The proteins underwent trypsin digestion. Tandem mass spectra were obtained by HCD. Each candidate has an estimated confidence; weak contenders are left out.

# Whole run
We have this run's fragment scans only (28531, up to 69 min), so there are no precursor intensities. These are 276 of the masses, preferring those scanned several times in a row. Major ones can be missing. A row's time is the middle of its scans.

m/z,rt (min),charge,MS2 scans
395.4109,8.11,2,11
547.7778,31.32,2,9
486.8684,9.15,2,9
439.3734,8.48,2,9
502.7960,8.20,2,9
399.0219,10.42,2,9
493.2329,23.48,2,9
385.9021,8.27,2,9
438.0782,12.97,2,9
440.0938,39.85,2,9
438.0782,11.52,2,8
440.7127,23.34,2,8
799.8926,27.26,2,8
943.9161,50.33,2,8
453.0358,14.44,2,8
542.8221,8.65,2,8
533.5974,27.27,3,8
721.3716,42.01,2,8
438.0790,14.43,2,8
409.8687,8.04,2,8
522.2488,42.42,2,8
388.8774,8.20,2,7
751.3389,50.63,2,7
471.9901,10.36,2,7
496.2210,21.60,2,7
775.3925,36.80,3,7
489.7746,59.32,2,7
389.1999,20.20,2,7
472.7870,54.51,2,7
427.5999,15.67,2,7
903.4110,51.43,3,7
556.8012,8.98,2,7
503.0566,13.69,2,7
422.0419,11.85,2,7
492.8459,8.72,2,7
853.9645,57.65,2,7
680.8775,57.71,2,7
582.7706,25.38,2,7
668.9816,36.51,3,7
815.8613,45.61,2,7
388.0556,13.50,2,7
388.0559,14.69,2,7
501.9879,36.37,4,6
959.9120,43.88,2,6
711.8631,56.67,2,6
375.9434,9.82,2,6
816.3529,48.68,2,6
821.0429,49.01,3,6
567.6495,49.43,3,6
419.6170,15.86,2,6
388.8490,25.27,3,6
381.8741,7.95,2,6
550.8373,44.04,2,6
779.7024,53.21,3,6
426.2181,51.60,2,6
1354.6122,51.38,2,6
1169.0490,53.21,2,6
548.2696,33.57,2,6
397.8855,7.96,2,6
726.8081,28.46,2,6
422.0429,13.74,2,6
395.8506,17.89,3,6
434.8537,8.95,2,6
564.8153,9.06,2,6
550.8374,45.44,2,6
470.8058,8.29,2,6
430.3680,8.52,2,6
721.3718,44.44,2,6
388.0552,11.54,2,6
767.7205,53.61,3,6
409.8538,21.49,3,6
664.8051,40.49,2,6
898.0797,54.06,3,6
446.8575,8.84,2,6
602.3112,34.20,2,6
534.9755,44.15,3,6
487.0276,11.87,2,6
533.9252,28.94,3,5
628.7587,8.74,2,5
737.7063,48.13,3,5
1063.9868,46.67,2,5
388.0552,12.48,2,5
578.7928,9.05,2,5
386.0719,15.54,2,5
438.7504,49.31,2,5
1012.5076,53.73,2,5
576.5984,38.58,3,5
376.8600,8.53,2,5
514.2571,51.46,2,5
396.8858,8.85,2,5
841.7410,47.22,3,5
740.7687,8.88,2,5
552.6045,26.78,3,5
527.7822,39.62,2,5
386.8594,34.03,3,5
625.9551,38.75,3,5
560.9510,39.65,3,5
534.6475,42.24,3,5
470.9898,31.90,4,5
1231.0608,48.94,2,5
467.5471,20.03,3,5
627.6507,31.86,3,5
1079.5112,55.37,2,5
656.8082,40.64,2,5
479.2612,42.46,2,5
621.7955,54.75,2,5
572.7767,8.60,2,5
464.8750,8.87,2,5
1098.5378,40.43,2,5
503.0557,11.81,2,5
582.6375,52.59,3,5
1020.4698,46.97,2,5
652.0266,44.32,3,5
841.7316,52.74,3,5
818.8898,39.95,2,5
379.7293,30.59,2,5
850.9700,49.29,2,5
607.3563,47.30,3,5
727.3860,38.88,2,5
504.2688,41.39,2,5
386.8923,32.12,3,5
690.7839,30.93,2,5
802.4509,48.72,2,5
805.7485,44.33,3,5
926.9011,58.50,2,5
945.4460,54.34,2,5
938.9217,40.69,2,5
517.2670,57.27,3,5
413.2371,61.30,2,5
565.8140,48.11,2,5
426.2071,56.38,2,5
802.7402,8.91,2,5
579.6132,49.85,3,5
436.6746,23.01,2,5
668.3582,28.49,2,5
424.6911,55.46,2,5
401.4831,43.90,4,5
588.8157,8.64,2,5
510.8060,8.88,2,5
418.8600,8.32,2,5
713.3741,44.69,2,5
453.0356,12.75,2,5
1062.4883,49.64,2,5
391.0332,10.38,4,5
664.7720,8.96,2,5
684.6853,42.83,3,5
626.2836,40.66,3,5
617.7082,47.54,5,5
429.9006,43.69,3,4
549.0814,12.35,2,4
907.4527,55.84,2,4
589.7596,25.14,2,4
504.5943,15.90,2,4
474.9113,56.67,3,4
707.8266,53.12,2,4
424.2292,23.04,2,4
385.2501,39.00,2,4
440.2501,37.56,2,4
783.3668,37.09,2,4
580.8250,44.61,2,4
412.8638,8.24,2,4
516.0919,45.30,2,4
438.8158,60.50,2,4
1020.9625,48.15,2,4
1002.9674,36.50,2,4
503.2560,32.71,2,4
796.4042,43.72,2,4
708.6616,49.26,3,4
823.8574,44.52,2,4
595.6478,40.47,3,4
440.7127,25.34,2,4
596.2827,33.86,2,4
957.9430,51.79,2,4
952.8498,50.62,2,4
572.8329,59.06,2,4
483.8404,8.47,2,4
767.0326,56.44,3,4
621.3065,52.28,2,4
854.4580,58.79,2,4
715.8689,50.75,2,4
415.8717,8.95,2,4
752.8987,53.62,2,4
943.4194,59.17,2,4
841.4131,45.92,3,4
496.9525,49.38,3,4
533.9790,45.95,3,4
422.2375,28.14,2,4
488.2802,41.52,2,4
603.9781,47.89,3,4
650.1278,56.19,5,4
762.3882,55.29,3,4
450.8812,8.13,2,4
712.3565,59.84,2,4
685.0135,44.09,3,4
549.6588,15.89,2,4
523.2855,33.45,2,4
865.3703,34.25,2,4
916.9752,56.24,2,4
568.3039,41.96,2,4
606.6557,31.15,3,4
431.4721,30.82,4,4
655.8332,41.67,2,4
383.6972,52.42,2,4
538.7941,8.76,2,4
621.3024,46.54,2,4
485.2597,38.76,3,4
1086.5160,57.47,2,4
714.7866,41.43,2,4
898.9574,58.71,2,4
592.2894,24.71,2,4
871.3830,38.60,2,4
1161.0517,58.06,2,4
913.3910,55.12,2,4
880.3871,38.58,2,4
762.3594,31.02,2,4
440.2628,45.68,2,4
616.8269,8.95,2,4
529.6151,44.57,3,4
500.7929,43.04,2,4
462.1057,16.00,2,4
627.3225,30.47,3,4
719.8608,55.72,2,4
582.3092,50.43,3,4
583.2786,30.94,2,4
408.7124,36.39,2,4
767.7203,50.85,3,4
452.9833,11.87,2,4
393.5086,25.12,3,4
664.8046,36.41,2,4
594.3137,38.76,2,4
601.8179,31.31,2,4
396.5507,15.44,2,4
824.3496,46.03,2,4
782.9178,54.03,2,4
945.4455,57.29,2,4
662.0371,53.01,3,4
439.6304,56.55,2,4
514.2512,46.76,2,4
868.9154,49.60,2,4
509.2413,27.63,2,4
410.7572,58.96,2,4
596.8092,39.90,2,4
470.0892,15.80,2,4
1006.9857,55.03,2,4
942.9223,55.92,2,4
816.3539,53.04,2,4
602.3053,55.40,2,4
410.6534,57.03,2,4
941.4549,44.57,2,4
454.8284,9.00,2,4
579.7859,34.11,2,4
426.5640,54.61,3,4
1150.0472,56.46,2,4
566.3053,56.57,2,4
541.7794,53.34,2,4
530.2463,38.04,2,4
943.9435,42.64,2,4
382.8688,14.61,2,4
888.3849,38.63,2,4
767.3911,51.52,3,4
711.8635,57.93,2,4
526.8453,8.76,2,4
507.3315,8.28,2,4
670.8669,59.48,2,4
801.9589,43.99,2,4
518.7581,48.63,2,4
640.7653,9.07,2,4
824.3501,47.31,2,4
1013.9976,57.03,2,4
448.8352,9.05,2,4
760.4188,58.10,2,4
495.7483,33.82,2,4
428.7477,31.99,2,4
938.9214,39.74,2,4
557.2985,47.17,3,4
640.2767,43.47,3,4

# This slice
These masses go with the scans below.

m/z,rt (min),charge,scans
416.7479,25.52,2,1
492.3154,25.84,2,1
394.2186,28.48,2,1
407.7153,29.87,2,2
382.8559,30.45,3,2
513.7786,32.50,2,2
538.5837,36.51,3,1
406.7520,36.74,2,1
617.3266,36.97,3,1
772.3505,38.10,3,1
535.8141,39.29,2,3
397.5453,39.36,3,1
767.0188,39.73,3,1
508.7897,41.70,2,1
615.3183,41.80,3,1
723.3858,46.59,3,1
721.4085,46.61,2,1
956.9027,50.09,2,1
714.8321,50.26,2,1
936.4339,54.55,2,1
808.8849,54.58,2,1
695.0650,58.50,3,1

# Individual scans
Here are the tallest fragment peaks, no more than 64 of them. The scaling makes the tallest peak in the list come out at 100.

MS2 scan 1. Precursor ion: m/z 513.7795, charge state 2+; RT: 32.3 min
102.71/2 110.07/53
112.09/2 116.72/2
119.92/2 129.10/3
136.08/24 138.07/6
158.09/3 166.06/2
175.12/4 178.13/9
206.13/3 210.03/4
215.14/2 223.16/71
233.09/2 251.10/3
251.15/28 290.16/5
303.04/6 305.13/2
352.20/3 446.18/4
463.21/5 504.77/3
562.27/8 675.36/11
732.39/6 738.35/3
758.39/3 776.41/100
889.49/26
Annotated peaks:
| m/z | ion |
|---|---|
| 110.07 | immonium H |
| 112.09 | immonium R-NH3 |
| 158.09 | y1-NH3 |
| 175.12 | y1 |
| 215.14 | int IT |
| 223.16 | a2 |
| 251.15 | b2 |
| 352.20 | b3 |
| 446.18 | y4-NH3 |
| 463.21 | y4 |
| 504.77 | p-H2O^2 |
| 562.27 | y5 |
| 675.36 | y6 |
| 758.39 | y7-H2O |
| 776.41 | y7 |
| 889.49 | y8 |
Match: HITLVC[Carbamidomethyl]AGR
Estimated probability: 0.99
Lower-ranked matches: none

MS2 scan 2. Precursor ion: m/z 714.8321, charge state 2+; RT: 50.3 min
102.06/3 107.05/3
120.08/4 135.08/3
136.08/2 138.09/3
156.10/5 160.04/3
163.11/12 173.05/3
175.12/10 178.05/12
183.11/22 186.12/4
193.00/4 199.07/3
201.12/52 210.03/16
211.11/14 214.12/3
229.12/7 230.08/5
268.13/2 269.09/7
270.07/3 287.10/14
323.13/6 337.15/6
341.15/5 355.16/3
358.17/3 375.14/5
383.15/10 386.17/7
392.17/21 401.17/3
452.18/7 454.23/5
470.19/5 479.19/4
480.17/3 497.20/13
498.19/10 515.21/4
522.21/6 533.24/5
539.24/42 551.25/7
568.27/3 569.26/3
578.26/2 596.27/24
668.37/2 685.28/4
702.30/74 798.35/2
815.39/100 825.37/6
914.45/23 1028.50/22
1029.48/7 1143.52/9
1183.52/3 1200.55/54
Annotated peaks:
| m/z | ion |
|---|---|
| 102.06 | a1 |
| 120.08 | immonium F |
| 136.08 | immonium Y |
| 173.05 | int GD |
| 175.12 | y1 |
| 186.12 | int NV-CO |
| 201.12 | a2 |
| 211.11 | b2-H2O |
| 214.12 | int NV |
| 229.12 | b2 |
| 230.08 | int DN |
| 268.13 | b3-H2O |
| 287.10 | int GDN |
| 375.14 | y3-NH3 |
| 383.15 | b4-H2O |
| 386.17 | int VGDN |
| 392.17 | y3 |
| 401.17 | b4 |
| 497.20 | b5-H2O |
| 498.19 | b5-NH3 |
| 515.21 | b5 |
| 522.21 | y4-NH3 |
| 539.24 | y4 |
| 596.27 | b6-H2O |
| 685.28 | y5-NH3 |
| 702.30 | y5 |
| 815.39 | y6 |
| 914.45 | y7 |
| 1028.50 | y8 |
| 1143.52 | y9 |
| 1183.52 | y10-NH3 |
| 1200.55 | y10 |
Match: EVGDNVLYFGC[Carbamidomethyl]R
Estimated probability: 0.99
Lower-ranked matches: none

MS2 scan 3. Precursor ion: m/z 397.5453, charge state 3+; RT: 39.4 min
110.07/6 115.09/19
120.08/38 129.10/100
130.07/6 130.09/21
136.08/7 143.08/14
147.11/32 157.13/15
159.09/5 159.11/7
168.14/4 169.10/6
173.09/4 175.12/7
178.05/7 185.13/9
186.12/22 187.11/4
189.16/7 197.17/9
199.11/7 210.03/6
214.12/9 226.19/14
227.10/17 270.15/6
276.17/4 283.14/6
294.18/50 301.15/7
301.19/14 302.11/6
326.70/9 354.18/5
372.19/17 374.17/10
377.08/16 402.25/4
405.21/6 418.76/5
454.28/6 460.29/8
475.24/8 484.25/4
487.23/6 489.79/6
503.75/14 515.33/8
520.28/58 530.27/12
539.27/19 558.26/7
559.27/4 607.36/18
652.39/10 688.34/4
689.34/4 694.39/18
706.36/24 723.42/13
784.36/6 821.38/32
Annotated peaks:
| m/z | ion |
|---|---|
| 120.08 | immonium F |
| 129.10 | y1-H2O |
| 130.09 | y1-NH3 |
| 147.11 | y1 |
| 157.13 | a2 |
| 159.09 | immonium W |
| 185.13 | b2 |
| 186.12 | int GK |
| 199.11 | int PE-CO |
| 227.10 | int PE |
| 276.17 | y2-H2O |
| 294.18 | y2 |
| 301.15 | int GKD |
| 302.11 | int DW |
| 372.19 | int AGKD |
| 374.17 | int PEF |
| 405.21 | y3-H2O |
| 475.24 | y7^2 |
| 487.23 | int GKDW |
| 503.75 | y8^2 |
| 520.28 | y4 |
| 530.27 | y9-H2O^2 |
| 539.27 | y9^2 |
| 688.34 | y5-H2O |
| 689.34 | y5-NH3 |
| 706.36 | y5 |
| 821.38 | y6 |
Match: IAGKDWPEFK
Estimated probability: 0.99
Lower-ranked matches: none
Looks chimeric with: AAAAALAHLVQR, 3+, precursor 397.90. Ions: b2 143.08, y1 175.12, b3 214.12, y3 402.25, y4 515.33, y5 652.39, y6 723.42

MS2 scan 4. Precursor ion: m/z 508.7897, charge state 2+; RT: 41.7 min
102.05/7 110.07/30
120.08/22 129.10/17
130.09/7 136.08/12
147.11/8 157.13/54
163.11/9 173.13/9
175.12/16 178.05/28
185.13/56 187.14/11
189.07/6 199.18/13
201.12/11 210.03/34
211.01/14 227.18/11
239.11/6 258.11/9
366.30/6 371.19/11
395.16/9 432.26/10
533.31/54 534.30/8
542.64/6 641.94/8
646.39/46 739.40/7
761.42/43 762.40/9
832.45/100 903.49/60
Annotated peaks:
| m/z | ion |
|---|---|
| 157.13 | a2 |
| 173.13 | int LS-CO |
| 175.12 | y1 |
| 185.13 | b2 |
| 201.12 | int LS |
| 258.11 | int AAD |
| 371.19 | b4 |
| 432.26 | y4 |
| 533.31 | y5 |
| 646.39 | y6 |
| 761.42 | y7 |
| 832.45 | y8 |
| 903.49 | y9 |
Match: IAADITGLSR
Estimated probability: 0.99
Lower-ranked matches: none

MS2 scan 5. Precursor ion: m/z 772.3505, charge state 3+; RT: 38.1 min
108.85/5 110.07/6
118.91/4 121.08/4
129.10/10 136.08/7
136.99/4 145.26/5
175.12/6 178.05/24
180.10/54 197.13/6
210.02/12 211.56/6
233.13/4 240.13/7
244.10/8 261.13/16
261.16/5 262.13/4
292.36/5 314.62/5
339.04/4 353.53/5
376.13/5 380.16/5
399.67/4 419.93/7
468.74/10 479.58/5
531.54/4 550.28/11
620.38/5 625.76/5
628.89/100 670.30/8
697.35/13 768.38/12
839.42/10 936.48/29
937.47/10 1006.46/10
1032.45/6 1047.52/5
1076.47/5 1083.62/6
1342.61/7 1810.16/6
Annotated peaks:
| m/z | ion |
|---|---|
| 110.07 | immonium H |
| 129.10 | y1-H2O |
| 136.08 | immonium Y |
| 197.13 | b2-CH4SO |
| 233.13 | a2 |
| 240.13 | int PAA |
| 261.13 | b2 |
| 261.16 | y2 |
| 399.67 | b7-H2O^2 |
| 468.74 | y9^2 |
| 550.28 | y5 |
| 697.35 | y6 |
| 768.38 | y7 |
| 839.42 | y8 |
| 936.48 | y9 |
| 1047.52 | y10-H2O |
Match: IM[Oxidation]METGHRYN[Deamidated]EPAAFSTTNK
Estimated probability: 0.90
Lower-ranked matches: none

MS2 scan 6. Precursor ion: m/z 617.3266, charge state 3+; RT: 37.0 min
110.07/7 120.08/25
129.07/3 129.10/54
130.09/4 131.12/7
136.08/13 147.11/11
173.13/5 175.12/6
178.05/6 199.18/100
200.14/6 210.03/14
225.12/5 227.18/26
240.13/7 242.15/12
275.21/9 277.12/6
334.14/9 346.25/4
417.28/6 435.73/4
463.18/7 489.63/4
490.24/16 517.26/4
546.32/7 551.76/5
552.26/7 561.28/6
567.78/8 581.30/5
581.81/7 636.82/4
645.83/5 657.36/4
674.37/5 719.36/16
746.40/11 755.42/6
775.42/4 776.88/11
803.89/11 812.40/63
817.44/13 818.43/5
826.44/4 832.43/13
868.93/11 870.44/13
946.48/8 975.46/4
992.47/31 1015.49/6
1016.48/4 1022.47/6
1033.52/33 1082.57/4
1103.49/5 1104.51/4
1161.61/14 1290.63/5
Annotated peaks:
| m/z | ion |
|---|---|
| 120.08 | immonium F |
| 129.10 | y1-H2O |
| 130.09 | y1-NH3 |
| 147.11 | y1 |
| 199.18 | a2 |
| 200.14 | int AK |
| 227.18 | b2 |
| 275.21 | y2 |
| 277.12 | int FE |
| 334.14 | int ADF |
| 346.25 | y3 |
| 417.28 | y4 |
| 463.18 | int ADFE |
| 517.26 | b9^2 |
| 546.32 | y5 |
| 581.30 | y11^2 |
| 581.81 | y11^2+i |
| 636.82 | y12-H2O^2 |
| 645.83 | y12^2 |
| 719.36 | y13^2 |
| 746.40 | y7 |
| 776.88 | y14^2 |
| 803.89 | y15-NH3^2 |
| 812.40 | y15^2 |
| 817.44 | b7 |
| 868.93 | y16^2 |
| 946.48 | y9 |
| 1015.49 | b9-H2O |
| 1016.48 | b9-NH3 |
| 1033.52 | b9 |
| 1161.61 | y11 |
| 1290.63 | y12 |
Match: LIADFEKSEAEAEAAKK
Estimated probability: 0.90
Lower-ranked matches: none

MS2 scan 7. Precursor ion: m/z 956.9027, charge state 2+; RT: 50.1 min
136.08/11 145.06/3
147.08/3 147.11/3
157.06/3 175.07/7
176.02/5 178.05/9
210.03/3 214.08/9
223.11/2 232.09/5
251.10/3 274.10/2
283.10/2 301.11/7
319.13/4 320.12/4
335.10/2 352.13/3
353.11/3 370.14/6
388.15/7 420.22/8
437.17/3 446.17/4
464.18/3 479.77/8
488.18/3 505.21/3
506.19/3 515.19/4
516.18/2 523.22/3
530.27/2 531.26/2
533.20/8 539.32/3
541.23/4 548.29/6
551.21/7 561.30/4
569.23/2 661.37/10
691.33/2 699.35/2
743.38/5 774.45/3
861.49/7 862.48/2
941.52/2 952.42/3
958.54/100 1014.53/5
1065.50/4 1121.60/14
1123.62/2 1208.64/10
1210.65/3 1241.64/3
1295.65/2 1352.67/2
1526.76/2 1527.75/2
Annotated peaks: -
Match: no reliable match

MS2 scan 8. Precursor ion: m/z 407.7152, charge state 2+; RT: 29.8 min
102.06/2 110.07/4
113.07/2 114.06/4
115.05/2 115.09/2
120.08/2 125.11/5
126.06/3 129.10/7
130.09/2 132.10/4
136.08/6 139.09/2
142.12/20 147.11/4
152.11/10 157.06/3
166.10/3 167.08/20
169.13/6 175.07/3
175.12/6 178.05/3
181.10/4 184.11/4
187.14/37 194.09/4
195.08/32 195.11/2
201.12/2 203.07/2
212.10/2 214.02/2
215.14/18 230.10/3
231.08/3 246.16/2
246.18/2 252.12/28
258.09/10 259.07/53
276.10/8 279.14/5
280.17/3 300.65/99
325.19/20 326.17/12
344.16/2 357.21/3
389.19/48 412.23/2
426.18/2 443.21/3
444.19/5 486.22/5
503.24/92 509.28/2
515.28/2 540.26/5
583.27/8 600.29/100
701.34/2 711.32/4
Annotated peaks:
| m/z | ion |
|---|---|
| 175.12 | y1 |
| 187.14 | a2 |
| 195.11 | int PP |
| 215.14 | b2 |
| 230.10 | int PC[Carbamidomethyl]-CO |
| 246.16 | y2 |
| 252.12 | y4^2 |
| 258.09 | int PC[Carbamidomethyl] |
| 300.65 | y5^2 |
| 426.18 | int PPC[Carbamidomethyl]A |
| 486.22 | y4-NH3 |
| 503.24 | y4 |
| 583.27 | y5-NH3 |
| 600.29 | y5 |
| 701.34 | y6 |
Match: LTPPC[Carbamidomethyl]AR
Estimated probability: 0.95
Lower-ranked matches: none

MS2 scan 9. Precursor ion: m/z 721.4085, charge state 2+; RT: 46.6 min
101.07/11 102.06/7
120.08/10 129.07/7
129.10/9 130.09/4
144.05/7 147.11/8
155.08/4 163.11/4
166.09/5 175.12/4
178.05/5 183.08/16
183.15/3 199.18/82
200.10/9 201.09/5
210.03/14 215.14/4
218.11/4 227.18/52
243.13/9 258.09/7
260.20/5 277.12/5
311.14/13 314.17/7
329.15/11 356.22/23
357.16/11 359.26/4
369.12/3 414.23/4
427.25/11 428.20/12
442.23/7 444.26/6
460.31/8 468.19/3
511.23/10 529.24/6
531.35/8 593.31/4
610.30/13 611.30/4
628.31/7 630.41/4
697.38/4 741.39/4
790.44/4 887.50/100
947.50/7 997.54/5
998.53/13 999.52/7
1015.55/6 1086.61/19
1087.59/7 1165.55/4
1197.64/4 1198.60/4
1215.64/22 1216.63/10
Annotated peaks:
| m/z | ion |
|---|---|
| 101.07 | immonium Q |
| 102.06 | immonium E |
| 129.10 | y1-H2O |
| 130.09 | y1-NH3 |
| 147.11 | y1 |
| 183.08 | int EA-H2O |
| 199.18 | a2 |
| 200.10 | int AQ |
| 201.09 | int EA |
| 215.14 | int IE-CO |
| 227.18 | b2 |
| 243.13 | int IE |
| 258.09 | int PC[Carbamidomethyl] |
| 260.20 | y2 |
| 311.14 | int EAQ-H2O |
| 314.17 | int IEA |
| 329.15 | int EAQ |
| 356.22 | b3 |
| 357.16 | int PC[Carbamidomethyl]V |
| 359.26 | y3 |
| 427.25 | b4 |
| 428.20 | int PC[Carbamidomethyl]VA |
| 442.23 | int IEAQ |
| 444.26 | y8^2 |
| 460.31 | y4 |
| 529.24 | int PC[Carbamidomethyl]VAT |
| 531.35 | y5 |
| 628.31 | int PC[Carbamidomethyl]VATV |
| 630.41 | y6 |
| 887.50 | y8 |
| 997.54 | y9-H2O |
| 998.53 | y9-NH3 |
| 1015.55 | y9 |
| 1086.61 | y10 |
| 1197.64 | y11-H2O |
| 1198.60 | y11-NH3 |
| 1215.64 | y11 |
Match: LIEAQPC[Carbamidomethyl]VATVLK
Estimated probability: 0.99
Lower-ranked matches: none

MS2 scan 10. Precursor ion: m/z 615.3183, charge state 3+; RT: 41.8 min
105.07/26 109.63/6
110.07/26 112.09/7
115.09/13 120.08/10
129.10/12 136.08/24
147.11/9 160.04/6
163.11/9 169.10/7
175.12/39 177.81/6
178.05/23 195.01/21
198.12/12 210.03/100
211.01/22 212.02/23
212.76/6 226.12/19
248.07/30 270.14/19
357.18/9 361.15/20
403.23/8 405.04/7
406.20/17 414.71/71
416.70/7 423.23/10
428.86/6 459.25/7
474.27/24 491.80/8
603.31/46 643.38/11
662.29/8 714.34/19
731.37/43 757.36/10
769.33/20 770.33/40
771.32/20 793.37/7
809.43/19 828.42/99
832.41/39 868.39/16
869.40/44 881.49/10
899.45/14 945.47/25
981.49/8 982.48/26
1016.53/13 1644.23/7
Annotated peaks:
| m/z | ion |
|---|---|
| 110.07 | immonium H |
| 112.09 | immonium R-NH3 |
| 136.08 | immonium Y |
| 169.10 | int AP |
| 175.12 | y1 |
| 198.12 | int PQ-CO |
| 226.12 | int PQ |
| 357.18 | y6-H2O^2 |
| 403.23 | y3 |
| 406.20 | y7-NH3^2 |
| 414.71 | y7^2 |
| 416.70 | b7^2 |
| 474.27 | y4 |
| 603.31 | y5 |
| 662.29 | b5 |
| 714.34 | y6-NH3 |
| 731.37 | y6 |
| 757.36 | b6-H2O |
| 828.42 | y7 |
| 832.41 | b7 |
| 881.49 | b8-CH4SO |
| 899.45 | y8 |
| 945.47 | b8 |
| 1016.53 | b9 |
Match: YLM[Oxidation]HTLGIAPQEAIDR
Estimated probability: 0.99
Lower-ranked matches: none

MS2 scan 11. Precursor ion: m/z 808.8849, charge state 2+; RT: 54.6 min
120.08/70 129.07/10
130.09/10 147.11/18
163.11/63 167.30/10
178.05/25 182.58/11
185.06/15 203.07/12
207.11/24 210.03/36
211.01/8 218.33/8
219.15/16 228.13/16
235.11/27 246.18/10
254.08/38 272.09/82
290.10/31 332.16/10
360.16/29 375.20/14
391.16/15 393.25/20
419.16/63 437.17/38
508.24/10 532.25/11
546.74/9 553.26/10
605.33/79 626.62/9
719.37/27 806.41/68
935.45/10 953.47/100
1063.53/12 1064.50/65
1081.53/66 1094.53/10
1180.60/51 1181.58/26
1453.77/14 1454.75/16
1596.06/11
Annotated peaks:
| m/z | ion |
|---|---|
| 120.08 | immonium F |
| 130.09 | y1-NH3 |
| 147.11 | y1 |
| 185.06 | b2-H2O |
| 203.07 | b2 |
| 207.11 | int SF-CO |
| 228.13 | int VQ |
| 235.11 | int SF |
| 246.18 | y2 |
| 272.09 | b3-H2O |
| 290.10 | b3 |
| 360.16 | int PDF |
| 375.20 | int FVQ |
| 393.25 | y3 |
| 419.16 | b4-H2O |
| 437.17 | b4 |
| 605.33 | y5 |
| 719.37 | y6 |
| 806.41 | y7 |
| 953.47 | y8 |
| 1063.53 | y9-H2O |
| 1064.50 | y9-NH3 |
| 1081.53 | y9 |
| 1180.60 | y10 |
Match: DSSFVQFSNPDFVK
Estimated probability: 0.99
Lower-ranked matches: none

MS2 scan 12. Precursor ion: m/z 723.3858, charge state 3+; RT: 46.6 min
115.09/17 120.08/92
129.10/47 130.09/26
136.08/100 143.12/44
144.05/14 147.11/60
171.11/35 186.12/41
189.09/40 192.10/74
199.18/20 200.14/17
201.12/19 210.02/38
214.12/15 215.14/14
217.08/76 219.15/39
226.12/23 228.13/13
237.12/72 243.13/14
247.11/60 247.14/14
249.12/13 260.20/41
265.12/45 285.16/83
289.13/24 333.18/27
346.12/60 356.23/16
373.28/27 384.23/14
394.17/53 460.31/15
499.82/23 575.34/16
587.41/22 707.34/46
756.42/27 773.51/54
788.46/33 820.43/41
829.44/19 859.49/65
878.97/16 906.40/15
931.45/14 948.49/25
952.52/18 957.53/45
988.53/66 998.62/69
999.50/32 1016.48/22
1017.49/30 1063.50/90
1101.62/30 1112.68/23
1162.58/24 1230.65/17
Annotated peaks:
| m/z | ion |
|---|---|
| 120.08 | immonium F |
| 129.10 | y1-H2O |
| 130.09 | y1-NH3 |
| 136.08 | immonium Y |
| 147.11 | y1 |
| 237.12 | a2 |
| 247.11 | b2-H2O |
| 260.20 | y2 |
| 265.12 | b2 |
| 373.28 | y3 |
| 394.17 | b3-H2O |
| 499.82 | y9^2 |
| 587.41 | y5 |
| 756.42 | y13-NH3^2 |
| 773.51 | y7 |
| 829.44 | y14^2 |
| 952.52 | y16^2 |
| 998.62 | y9 |
Match: YTFVEQC[Carbamidomethyl]KNPQSVTILIK
Estimated probability: 0.99
Lower-ranked matches: none
Looks chimeric with: GLNVDQLNM[Oxidation]LGEK, 2+, precursor 723.87. Ions: b2 171.11, b3 285.16, y3 333.18, b4 384.23, y6 707.34, y7 820.43, y9 1063.50, y10 1162.58

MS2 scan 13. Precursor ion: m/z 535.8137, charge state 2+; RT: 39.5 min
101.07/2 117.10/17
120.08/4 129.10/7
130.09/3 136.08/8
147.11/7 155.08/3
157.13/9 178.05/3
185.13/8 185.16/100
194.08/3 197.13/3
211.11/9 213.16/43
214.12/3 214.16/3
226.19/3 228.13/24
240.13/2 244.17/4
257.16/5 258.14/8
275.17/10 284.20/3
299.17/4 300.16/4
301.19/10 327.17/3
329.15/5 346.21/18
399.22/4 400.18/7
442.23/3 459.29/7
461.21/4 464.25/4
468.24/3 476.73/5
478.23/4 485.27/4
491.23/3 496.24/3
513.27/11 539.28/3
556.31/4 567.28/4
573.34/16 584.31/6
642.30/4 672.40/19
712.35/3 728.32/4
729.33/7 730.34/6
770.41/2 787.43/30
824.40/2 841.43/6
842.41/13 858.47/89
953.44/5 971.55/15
Annotated peaks:
| m/z | ion |
|---|---|
| 101.07 | immonium Q |
| 129.10 | y1-H2O |
| 130.09 | y1-NH3 |
| 147.11 | y1 |
| 157.13 | int LA-CO |
| 185.13 | int LA |
| 185.16 | a2 |
| 213.16 | b2 |
| 214.12 | int VN |
| 228.13 | int NL |
| 257.16 | y2-H2O |
| 258.14 | y2-NH3 |
| 275.17 | y2 |
| 284.20 | b3 |
| 299.17 | int NLA |
| 300.16 | int LAD |
| 329.15 | int DVN |
| 346.21 | y3 |
| 399.22 | b4 |
| 400.18 | int ADVN |
| 442.23 | int DVNL |
| 459.29 | y4 |
| 556.31 | y5-NH3 |
| 573.34 | y5 |
| 672.40 | y6 |
| 770.41 | y7-NH3 |
| 787.43 | y7 |
| 858.47 | y8 |
| 971.55 | y9 |
Match: VLADVNLAQK
Estimated probability: 0.99
Lower-ranked matches: none

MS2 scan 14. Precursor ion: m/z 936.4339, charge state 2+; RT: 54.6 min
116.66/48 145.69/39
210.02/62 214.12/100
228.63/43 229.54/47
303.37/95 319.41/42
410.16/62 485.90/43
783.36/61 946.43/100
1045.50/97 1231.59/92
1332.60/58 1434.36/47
Annotated peaks:
| m/z | ion |
|---|---|
| 214.12 | b2 |
| 783.36 | y6 |
| 946.43 | y7 |
| 1045.50 | y8 |
| 1231.59 | y9 |
Match: VNPDNTWVYSWEYAK
Estimated probability: 0.90
Lower-ranked matches: none

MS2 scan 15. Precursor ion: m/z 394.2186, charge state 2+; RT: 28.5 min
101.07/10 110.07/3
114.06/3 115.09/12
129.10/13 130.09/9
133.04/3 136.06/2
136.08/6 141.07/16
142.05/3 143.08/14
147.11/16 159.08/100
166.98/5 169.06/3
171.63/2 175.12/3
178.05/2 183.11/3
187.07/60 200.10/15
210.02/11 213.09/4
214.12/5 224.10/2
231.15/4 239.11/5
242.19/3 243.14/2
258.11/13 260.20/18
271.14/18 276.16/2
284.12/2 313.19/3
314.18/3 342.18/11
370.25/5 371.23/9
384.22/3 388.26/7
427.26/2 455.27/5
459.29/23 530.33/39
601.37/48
Annotated peaks:
| m/z | ion |
|---|---|
| 101.07 | immonium Q |
| 115.09 | int AA-CO |
| 129.10 | y1-H2O |
| 130.09 | y1-NH3 |
| 143.08 | int AA |
| 147.11 | y1 |
| 159.08 | a2 |
| 169.06 | b2-H2O |
| 187.07 | b2 |
| 200.10 | int AQ |
| 214.12 | int AAA |
| 242.19 | y2-H2O |
| 258.11 | b3 |
| 260.20 | y2 |
| 271.14 | int AAQ |
| 313.19 | int AQL |
| 342.18 | int AAAQ |
| 370.25 | y3-H2O |
| 371.23 | y3-NH3 |
| 384.22 | int AAQL |
| 388.26 | y3 |
| 459.29 | y4 |
| 530.33 | y5 |
| 601.37 | y6 |
Match: DAAAAQLK
Estimated probability: 0.99
Lower-ranked matches: none

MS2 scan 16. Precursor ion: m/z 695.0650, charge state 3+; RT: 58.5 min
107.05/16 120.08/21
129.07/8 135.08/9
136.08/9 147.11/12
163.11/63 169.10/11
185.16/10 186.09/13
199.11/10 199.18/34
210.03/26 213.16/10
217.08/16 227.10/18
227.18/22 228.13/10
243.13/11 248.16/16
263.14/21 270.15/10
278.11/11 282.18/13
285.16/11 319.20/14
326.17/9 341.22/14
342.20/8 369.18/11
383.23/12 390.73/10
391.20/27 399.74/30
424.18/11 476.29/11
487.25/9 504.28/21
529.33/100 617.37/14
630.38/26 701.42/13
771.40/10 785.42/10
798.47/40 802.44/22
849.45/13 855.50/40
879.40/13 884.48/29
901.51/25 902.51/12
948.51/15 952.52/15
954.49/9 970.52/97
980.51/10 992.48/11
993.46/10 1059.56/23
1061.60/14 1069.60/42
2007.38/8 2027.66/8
Annotated peaks:
| m/z | ion |
|---|---|
| 136.08 | immonium Y |
| 147.11 | y1 |
| 169.10 | int PA |
| 185.16 | int VL-CO |
| 186.09 | int GQ |
| 199.11 | int TP |
| 199.18 | a2 |
| 213.16 | int VL |
| 227.18 | b2 |
| 228.13 | int LN |
| 248.16 | y2 |
| 270.15 | int PAT |
| 278.11 | int NY |
| 282.18 | int PLA |
| 285.16 | int GQV |
| 319.20 | y3 |
| 341.22 | b3 |
| 369.18 | int VN[Deamidated]GP |
| 383.23 | int ATPL |
| 390.73 | y8-H2O^2 |
| 391.20 | int LNY |
| 399.74 | y8^2 |
| 476.29 | a4 |
| 487.25 | b4-NH3 |
| 504.28 | b4 |
| 529.33 | y5 |
| 617.37 | b5 |
| 630.38 | y6 |
| 701.42 | y7 |
| 785.42 | b7-NH3 |
| 798.47 | y8 |
| 802.44 | b7 |
| 855.50 | y9 |
| 884.48 | b8-NH3 |
| 901.51 | b8 |
| 952.52 | y10-H2O |
| 970.52 | y10 |
| 1069.60 | y11 |
Match: ILNYLGQVLVN[Deamidated]GPATPLATK
Estimated probability: 0.90
Lower-ranked matches: none

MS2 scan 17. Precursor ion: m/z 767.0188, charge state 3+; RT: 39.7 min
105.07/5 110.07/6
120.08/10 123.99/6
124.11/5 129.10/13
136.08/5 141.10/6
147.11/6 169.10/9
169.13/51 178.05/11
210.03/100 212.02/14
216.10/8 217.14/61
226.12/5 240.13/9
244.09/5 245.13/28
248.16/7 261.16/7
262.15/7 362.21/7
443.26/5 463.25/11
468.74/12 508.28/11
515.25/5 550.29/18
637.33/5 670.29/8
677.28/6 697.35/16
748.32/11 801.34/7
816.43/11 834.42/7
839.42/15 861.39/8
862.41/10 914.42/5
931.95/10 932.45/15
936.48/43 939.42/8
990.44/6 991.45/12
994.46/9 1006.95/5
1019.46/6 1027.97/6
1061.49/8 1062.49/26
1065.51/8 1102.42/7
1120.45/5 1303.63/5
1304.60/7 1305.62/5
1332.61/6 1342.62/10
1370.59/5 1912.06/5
Relative to scan 5, this peptide measures about 16.00 Da lighter. Recurring here: that scan's y2, y5, y6, y8, y9 and y9^2. Moved by the same mass: that scan's b2 to 245.13.
Annotated peaks:
| m/z | ion |
|---|---|
| 110.07 | immonium H |
| 120.08 | immonium F |
| 129.10 | y1-H2O |
| 136.08 | immonium Y |
| 147.11 | y1 |
| 217.14 | a2 |
| 240.13 | int PAA |
| 245.13 | b2 |
| 261.16 | y2 |
| 362.21 | y3 |
| 463.25 | y4 |
| 468.74 | y9^2 |
| 550.29 | y5 |
| 697.35 | y6 |
| 839.42 | y8 |
| 936.48 | y9 |
| 939.42 | b8-NH3 |
| 1019.46 | y18-NH3^2 |
| 1027.97 | y18^2 |
| 1065.51 | y10 |
Match: IMMETGHRYN[Deamidated]EPAAFSTTNK
Estimated probability: 0.85
Lower-ranked matches: none

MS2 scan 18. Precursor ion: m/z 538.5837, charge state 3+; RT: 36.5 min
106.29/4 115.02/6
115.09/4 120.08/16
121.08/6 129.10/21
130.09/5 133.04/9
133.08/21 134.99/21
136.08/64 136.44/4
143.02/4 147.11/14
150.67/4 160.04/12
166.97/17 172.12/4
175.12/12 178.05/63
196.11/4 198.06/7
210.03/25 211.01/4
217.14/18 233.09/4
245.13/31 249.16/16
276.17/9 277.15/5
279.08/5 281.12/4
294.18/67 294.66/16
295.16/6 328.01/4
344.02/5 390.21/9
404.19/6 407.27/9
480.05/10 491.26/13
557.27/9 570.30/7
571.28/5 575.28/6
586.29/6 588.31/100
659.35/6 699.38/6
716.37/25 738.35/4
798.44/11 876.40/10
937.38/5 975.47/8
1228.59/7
Annotated peaks:
| m/z | ion |
|---|---|
| 133.04 | immonium C(cam) |
| 136.08 | immonium Y |
| 175.12 | y1 |
| 249.16 | a2 |
| 277.15 | b2 |
| 294.66 | y5^2 |
| 390.21 | y3 |
| 491.26 | y4 |
| 557.27 | b6-H2O |
| 570.30 | y5-H2O |
| 571.28 | y5-NH3 |
| 588.31 | y5 |
| 659.35 | y6 |
| 716.37 | y7 |
| 738.35 | b7 |
| 876.40 | y8 |
| 937.38 | b9-H2O |
Match: LYGGPSYC[Carbamidomethyl]GAPTSQR
Estimated probability: 0.99
Lower-ranked matches: none

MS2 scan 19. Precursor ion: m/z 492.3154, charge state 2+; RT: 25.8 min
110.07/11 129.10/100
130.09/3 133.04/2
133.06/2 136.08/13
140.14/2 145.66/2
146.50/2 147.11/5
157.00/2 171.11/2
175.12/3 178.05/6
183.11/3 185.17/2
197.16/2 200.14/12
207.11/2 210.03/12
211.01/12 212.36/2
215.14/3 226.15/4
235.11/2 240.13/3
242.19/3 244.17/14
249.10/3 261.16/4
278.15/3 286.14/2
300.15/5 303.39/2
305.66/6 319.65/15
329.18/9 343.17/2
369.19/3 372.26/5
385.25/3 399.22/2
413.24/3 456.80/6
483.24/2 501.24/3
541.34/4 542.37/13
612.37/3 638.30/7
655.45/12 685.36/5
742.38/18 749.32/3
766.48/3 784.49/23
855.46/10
Annotated peaks:
| m/z | ion |
|---|---|
| 129.10 | y1-H2O |
| 130.09 | y1-NH3 |
| 147.11 | y1 |
| 183.11 | b2-NH3 |
| 200.14 | b2 |
| 226.15 | y2-H2O |
| 244.17 | y2 |
| 300.15 | int ELG |
| 329.18 | b3 |
| 372.26 | y3 |
| 413.24 | int ELGL |
| 456.80 | y8^2 |
| 542.37 | y5 |
| 612.37 | b6 |
| 655.45 | y6 |
| 766.48 | y7-H2O |
| 784.49 | y7 |
Match: AKELGLKPK
Estimated probability: 0.99
Lower-ranked matches: none

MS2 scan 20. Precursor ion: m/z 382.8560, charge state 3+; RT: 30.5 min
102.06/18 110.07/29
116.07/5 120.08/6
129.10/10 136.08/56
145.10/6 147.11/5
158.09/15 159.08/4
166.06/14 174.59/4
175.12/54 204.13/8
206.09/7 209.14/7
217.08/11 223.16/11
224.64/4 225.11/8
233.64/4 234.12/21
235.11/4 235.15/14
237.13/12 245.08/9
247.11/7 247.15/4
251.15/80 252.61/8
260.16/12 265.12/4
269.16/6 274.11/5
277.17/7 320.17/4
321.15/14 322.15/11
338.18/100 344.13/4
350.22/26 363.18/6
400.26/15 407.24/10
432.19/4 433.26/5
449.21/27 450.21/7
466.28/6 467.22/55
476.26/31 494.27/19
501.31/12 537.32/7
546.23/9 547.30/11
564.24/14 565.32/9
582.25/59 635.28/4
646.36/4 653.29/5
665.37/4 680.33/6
Annotated peaks:
| m/z | ion |
|---|---|
| 102.06 | immonium E |
| 110.07 | immonium H |
| 136.08 | immonium Y |
| 158.09 | y1-NH3 |
| 159.08 | int SA |
| 175.12 | y1 |
| 209.14 | int HV-CO |
| 217.08 | int DE-CO |
| 223.16 | a2 |
| 225.11 | y3-H2O^2 |
| 237.13 | int HV |
| 245.08 | int DE |
| 251.15 | b2 |
| 320.17 | y2-H2O |
| 321.15 | y2-NH3 |
| 338.18 | y2 |
| 350.22 | b3 |
| 407.24 | b4 |
| 449.21 | y3-H2O |
| 466.28 | a5 |
| 467.22 | y3 |
| 476.26 | b5-H2O |
| 494.27 | b5 |
| 547.30 | b6-H2O |
| 564.24 | y4-H2O |
| 582.25 | y4 |
| 635.28 | y5-H2O |
| 653.29 | y5 |
| 680.33 | b7 |
Match: LHVGSADEYR
Estimated probability: 0.99
Lower-ranked matches: none

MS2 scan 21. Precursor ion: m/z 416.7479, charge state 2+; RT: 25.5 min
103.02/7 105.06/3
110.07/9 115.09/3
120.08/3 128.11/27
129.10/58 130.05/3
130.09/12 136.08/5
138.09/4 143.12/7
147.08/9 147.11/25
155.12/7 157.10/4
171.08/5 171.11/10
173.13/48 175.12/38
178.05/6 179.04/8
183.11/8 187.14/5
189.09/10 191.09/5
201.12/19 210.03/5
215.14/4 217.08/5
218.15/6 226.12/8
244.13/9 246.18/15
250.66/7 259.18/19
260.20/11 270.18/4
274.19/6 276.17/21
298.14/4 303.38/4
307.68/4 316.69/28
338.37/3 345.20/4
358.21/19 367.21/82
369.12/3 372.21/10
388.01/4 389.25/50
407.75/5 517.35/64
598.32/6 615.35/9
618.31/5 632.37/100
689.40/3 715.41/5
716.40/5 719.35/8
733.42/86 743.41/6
Annotated peaks:
| m/z | ion |
|---|---|
| 173.13 | a2 |
| 175.12 | y1 |
| 183.11 | b2-H2O |
| 187.14 | int LT-CO |
| 189.09 | int TD-CO |
| 201.12 | b2 |
| 215.14 | int LT |
| 217.08 | int TD |
| 244.13 | int DK |
| 250.66 | y4-NH3^2 |
| 259.18 | y4^2 |
| 276.17 | y2 |
| 298.14 | b3-H2O |
| 307.68 | y5-H2O^2 |
| 316.69 | y5^2 |
| 358.21 | y6-H2O^2 |
| 367.21 | y6^2 |
| 389.25 | y3 |
| 407.75 | p-H2O^2 |
| 517.35 | y4 |
| 615.35 | y5-NH3 |
| 632.37 | y5 |
| 715.41 | y6-H2O |
| 716.40 | y6-NH3 |
| 733.42 | y6 |
Match: VTDKLTR
Estimated probability: 0.99
Lower-ranked matches: none

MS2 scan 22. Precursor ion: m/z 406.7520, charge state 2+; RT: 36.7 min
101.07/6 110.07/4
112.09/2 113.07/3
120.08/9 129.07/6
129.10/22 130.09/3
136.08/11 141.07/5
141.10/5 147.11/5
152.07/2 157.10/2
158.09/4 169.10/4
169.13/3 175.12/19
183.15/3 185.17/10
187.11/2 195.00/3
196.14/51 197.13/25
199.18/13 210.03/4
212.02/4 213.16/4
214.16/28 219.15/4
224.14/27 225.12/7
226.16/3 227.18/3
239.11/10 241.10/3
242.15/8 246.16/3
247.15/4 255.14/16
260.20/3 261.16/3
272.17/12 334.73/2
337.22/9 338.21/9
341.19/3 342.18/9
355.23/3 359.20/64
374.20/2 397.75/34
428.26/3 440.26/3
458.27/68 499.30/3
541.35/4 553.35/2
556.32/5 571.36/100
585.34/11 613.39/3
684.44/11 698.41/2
Annotated peaks:
| m/z | ion |
|---|---|
| 101.07 | a1 |
| 112.09 | immonium R-NH3 |
| 158.09 | y1-NH3 |
| 169.10 | int VS-H2O |
| 175.12 | y1 |
| 185.17 | int LV-CO |
| 187.11 | int VS |
| 199.18 | int LL-CO |
| 213.16 | int LV |
| 214.16 | a2 |
| 224.14 | b2-H2O |
| 225.12 | b2-NH3 |
| 227.18 | int LL |
| 242.15 | b2 |
| 255.14 | y2-NH3 |
| 272.17 | y2 |
| 337.22 | b3-H2O |
| 338.21 | b3-NH3 |
| 341.19 | y3-H2O |
| 342.18 | y3-NH3 |
| 355.23 | b3 |
| 359.20 | y3 |
| 397.75 | p-H2O^2 |
| 440.26 | y4-H2O |
| 458.27 | y4 |
| 571.36 | y5 |
| 684.44 | y6 |
Match: QLLVSPR
Estimated probability: 0.99
Lower-ranked matches: none

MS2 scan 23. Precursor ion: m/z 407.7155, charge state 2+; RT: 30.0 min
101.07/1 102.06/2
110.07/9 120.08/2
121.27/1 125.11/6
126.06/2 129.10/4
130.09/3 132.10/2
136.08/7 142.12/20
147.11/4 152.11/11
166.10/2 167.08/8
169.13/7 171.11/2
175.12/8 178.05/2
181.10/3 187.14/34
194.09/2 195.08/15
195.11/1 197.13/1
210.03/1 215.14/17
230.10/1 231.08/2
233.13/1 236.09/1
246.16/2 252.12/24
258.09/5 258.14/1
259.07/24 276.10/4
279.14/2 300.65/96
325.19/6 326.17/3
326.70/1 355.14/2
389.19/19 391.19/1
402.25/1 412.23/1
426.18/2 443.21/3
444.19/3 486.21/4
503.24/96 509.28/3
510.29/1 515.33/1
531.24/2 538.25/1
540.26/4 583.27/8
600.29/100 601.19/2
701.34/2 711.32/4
The same precursor as scan 8 and at about the same time. Shared peaks include that scan's b2, y1, y2, y4, y4^2, y5, y5^2 and y6.
Annotated peaks:
| m/z | ion |
|---|---|
| 175.12 | y1 |
| 187.14 | a2 |
| 195.11 | int PP |
| 197.13 | b2-H2O |
| 215.14 | b2 |
| 230.10 | int PC[Carbamidomethyl]-CO |
| 246.16 | y2 |
| 252.12 | y4^2 |
| 258.09 | int PC[Carbamidomethyl] |
| 300.65 | y5^2 |
| 355.14 | int PPC[Carbamidomethyl] |
| 426.18 | int PPC[Carbamidomethyl]A |
| 486.21 | y4-NH3 |
| 503.24 | y4 |
| 583.27 | y5-NH3 |
| 600.29 | y5 |
| 701.34 | y6 |
Match: LTPPC[Carbamidomethyl]AR
Estimated probability: 0.98
Lower-ranked matches: none

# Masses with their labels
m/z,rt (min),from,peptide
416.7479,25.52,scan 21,VTDKLTR
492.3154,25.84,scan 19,AKELGLKPK
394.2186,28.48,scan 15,DAAAAQLK
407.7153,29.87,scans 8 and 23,LTPPC[Carbamidomethyl]AR
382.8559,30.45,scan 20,LHVGSADEYR
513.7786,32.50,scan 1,HITLVC[Carbamidomethyl]AGR
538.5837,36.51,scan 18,LYGGPSYC[Carbamidomethyl]GAPTSQR
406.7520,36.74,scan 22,QLLVSPR
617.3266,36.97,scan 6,LIADFEKSEAEAEAAKK
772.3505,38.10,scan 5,IM[Oxidation]METGHRYN[Deamidated]EPAAFSTTNK
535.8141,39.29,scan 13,VLADVNLAQK
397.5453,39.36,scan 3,IAGKDWPEFK
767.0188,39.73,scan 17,IMMETGHRYN[Deamidated]EPAAFSTTNK
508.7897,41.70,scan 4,IAADITGLSR
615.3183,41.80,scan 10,YLM[Oxidation]HTLGIAPQEAIDR
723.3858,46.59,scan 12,YTFVEQC[Carbamidomethyl]KNPQSVTILIK
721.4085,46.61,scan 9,LIEAQPC[Carbamidomethyl]VATVLK
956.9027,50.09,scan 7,not assigned
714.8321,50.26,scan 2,EVGDNVLYFGC[Carbamidomethyl]R
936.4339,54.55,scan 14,VNPDNTWVYSWEYAK
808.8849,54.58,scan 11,DSSFVQFSNPDFVK
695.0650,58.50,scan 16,ILNYLGQVLVN[Deamidated]GPATPLATK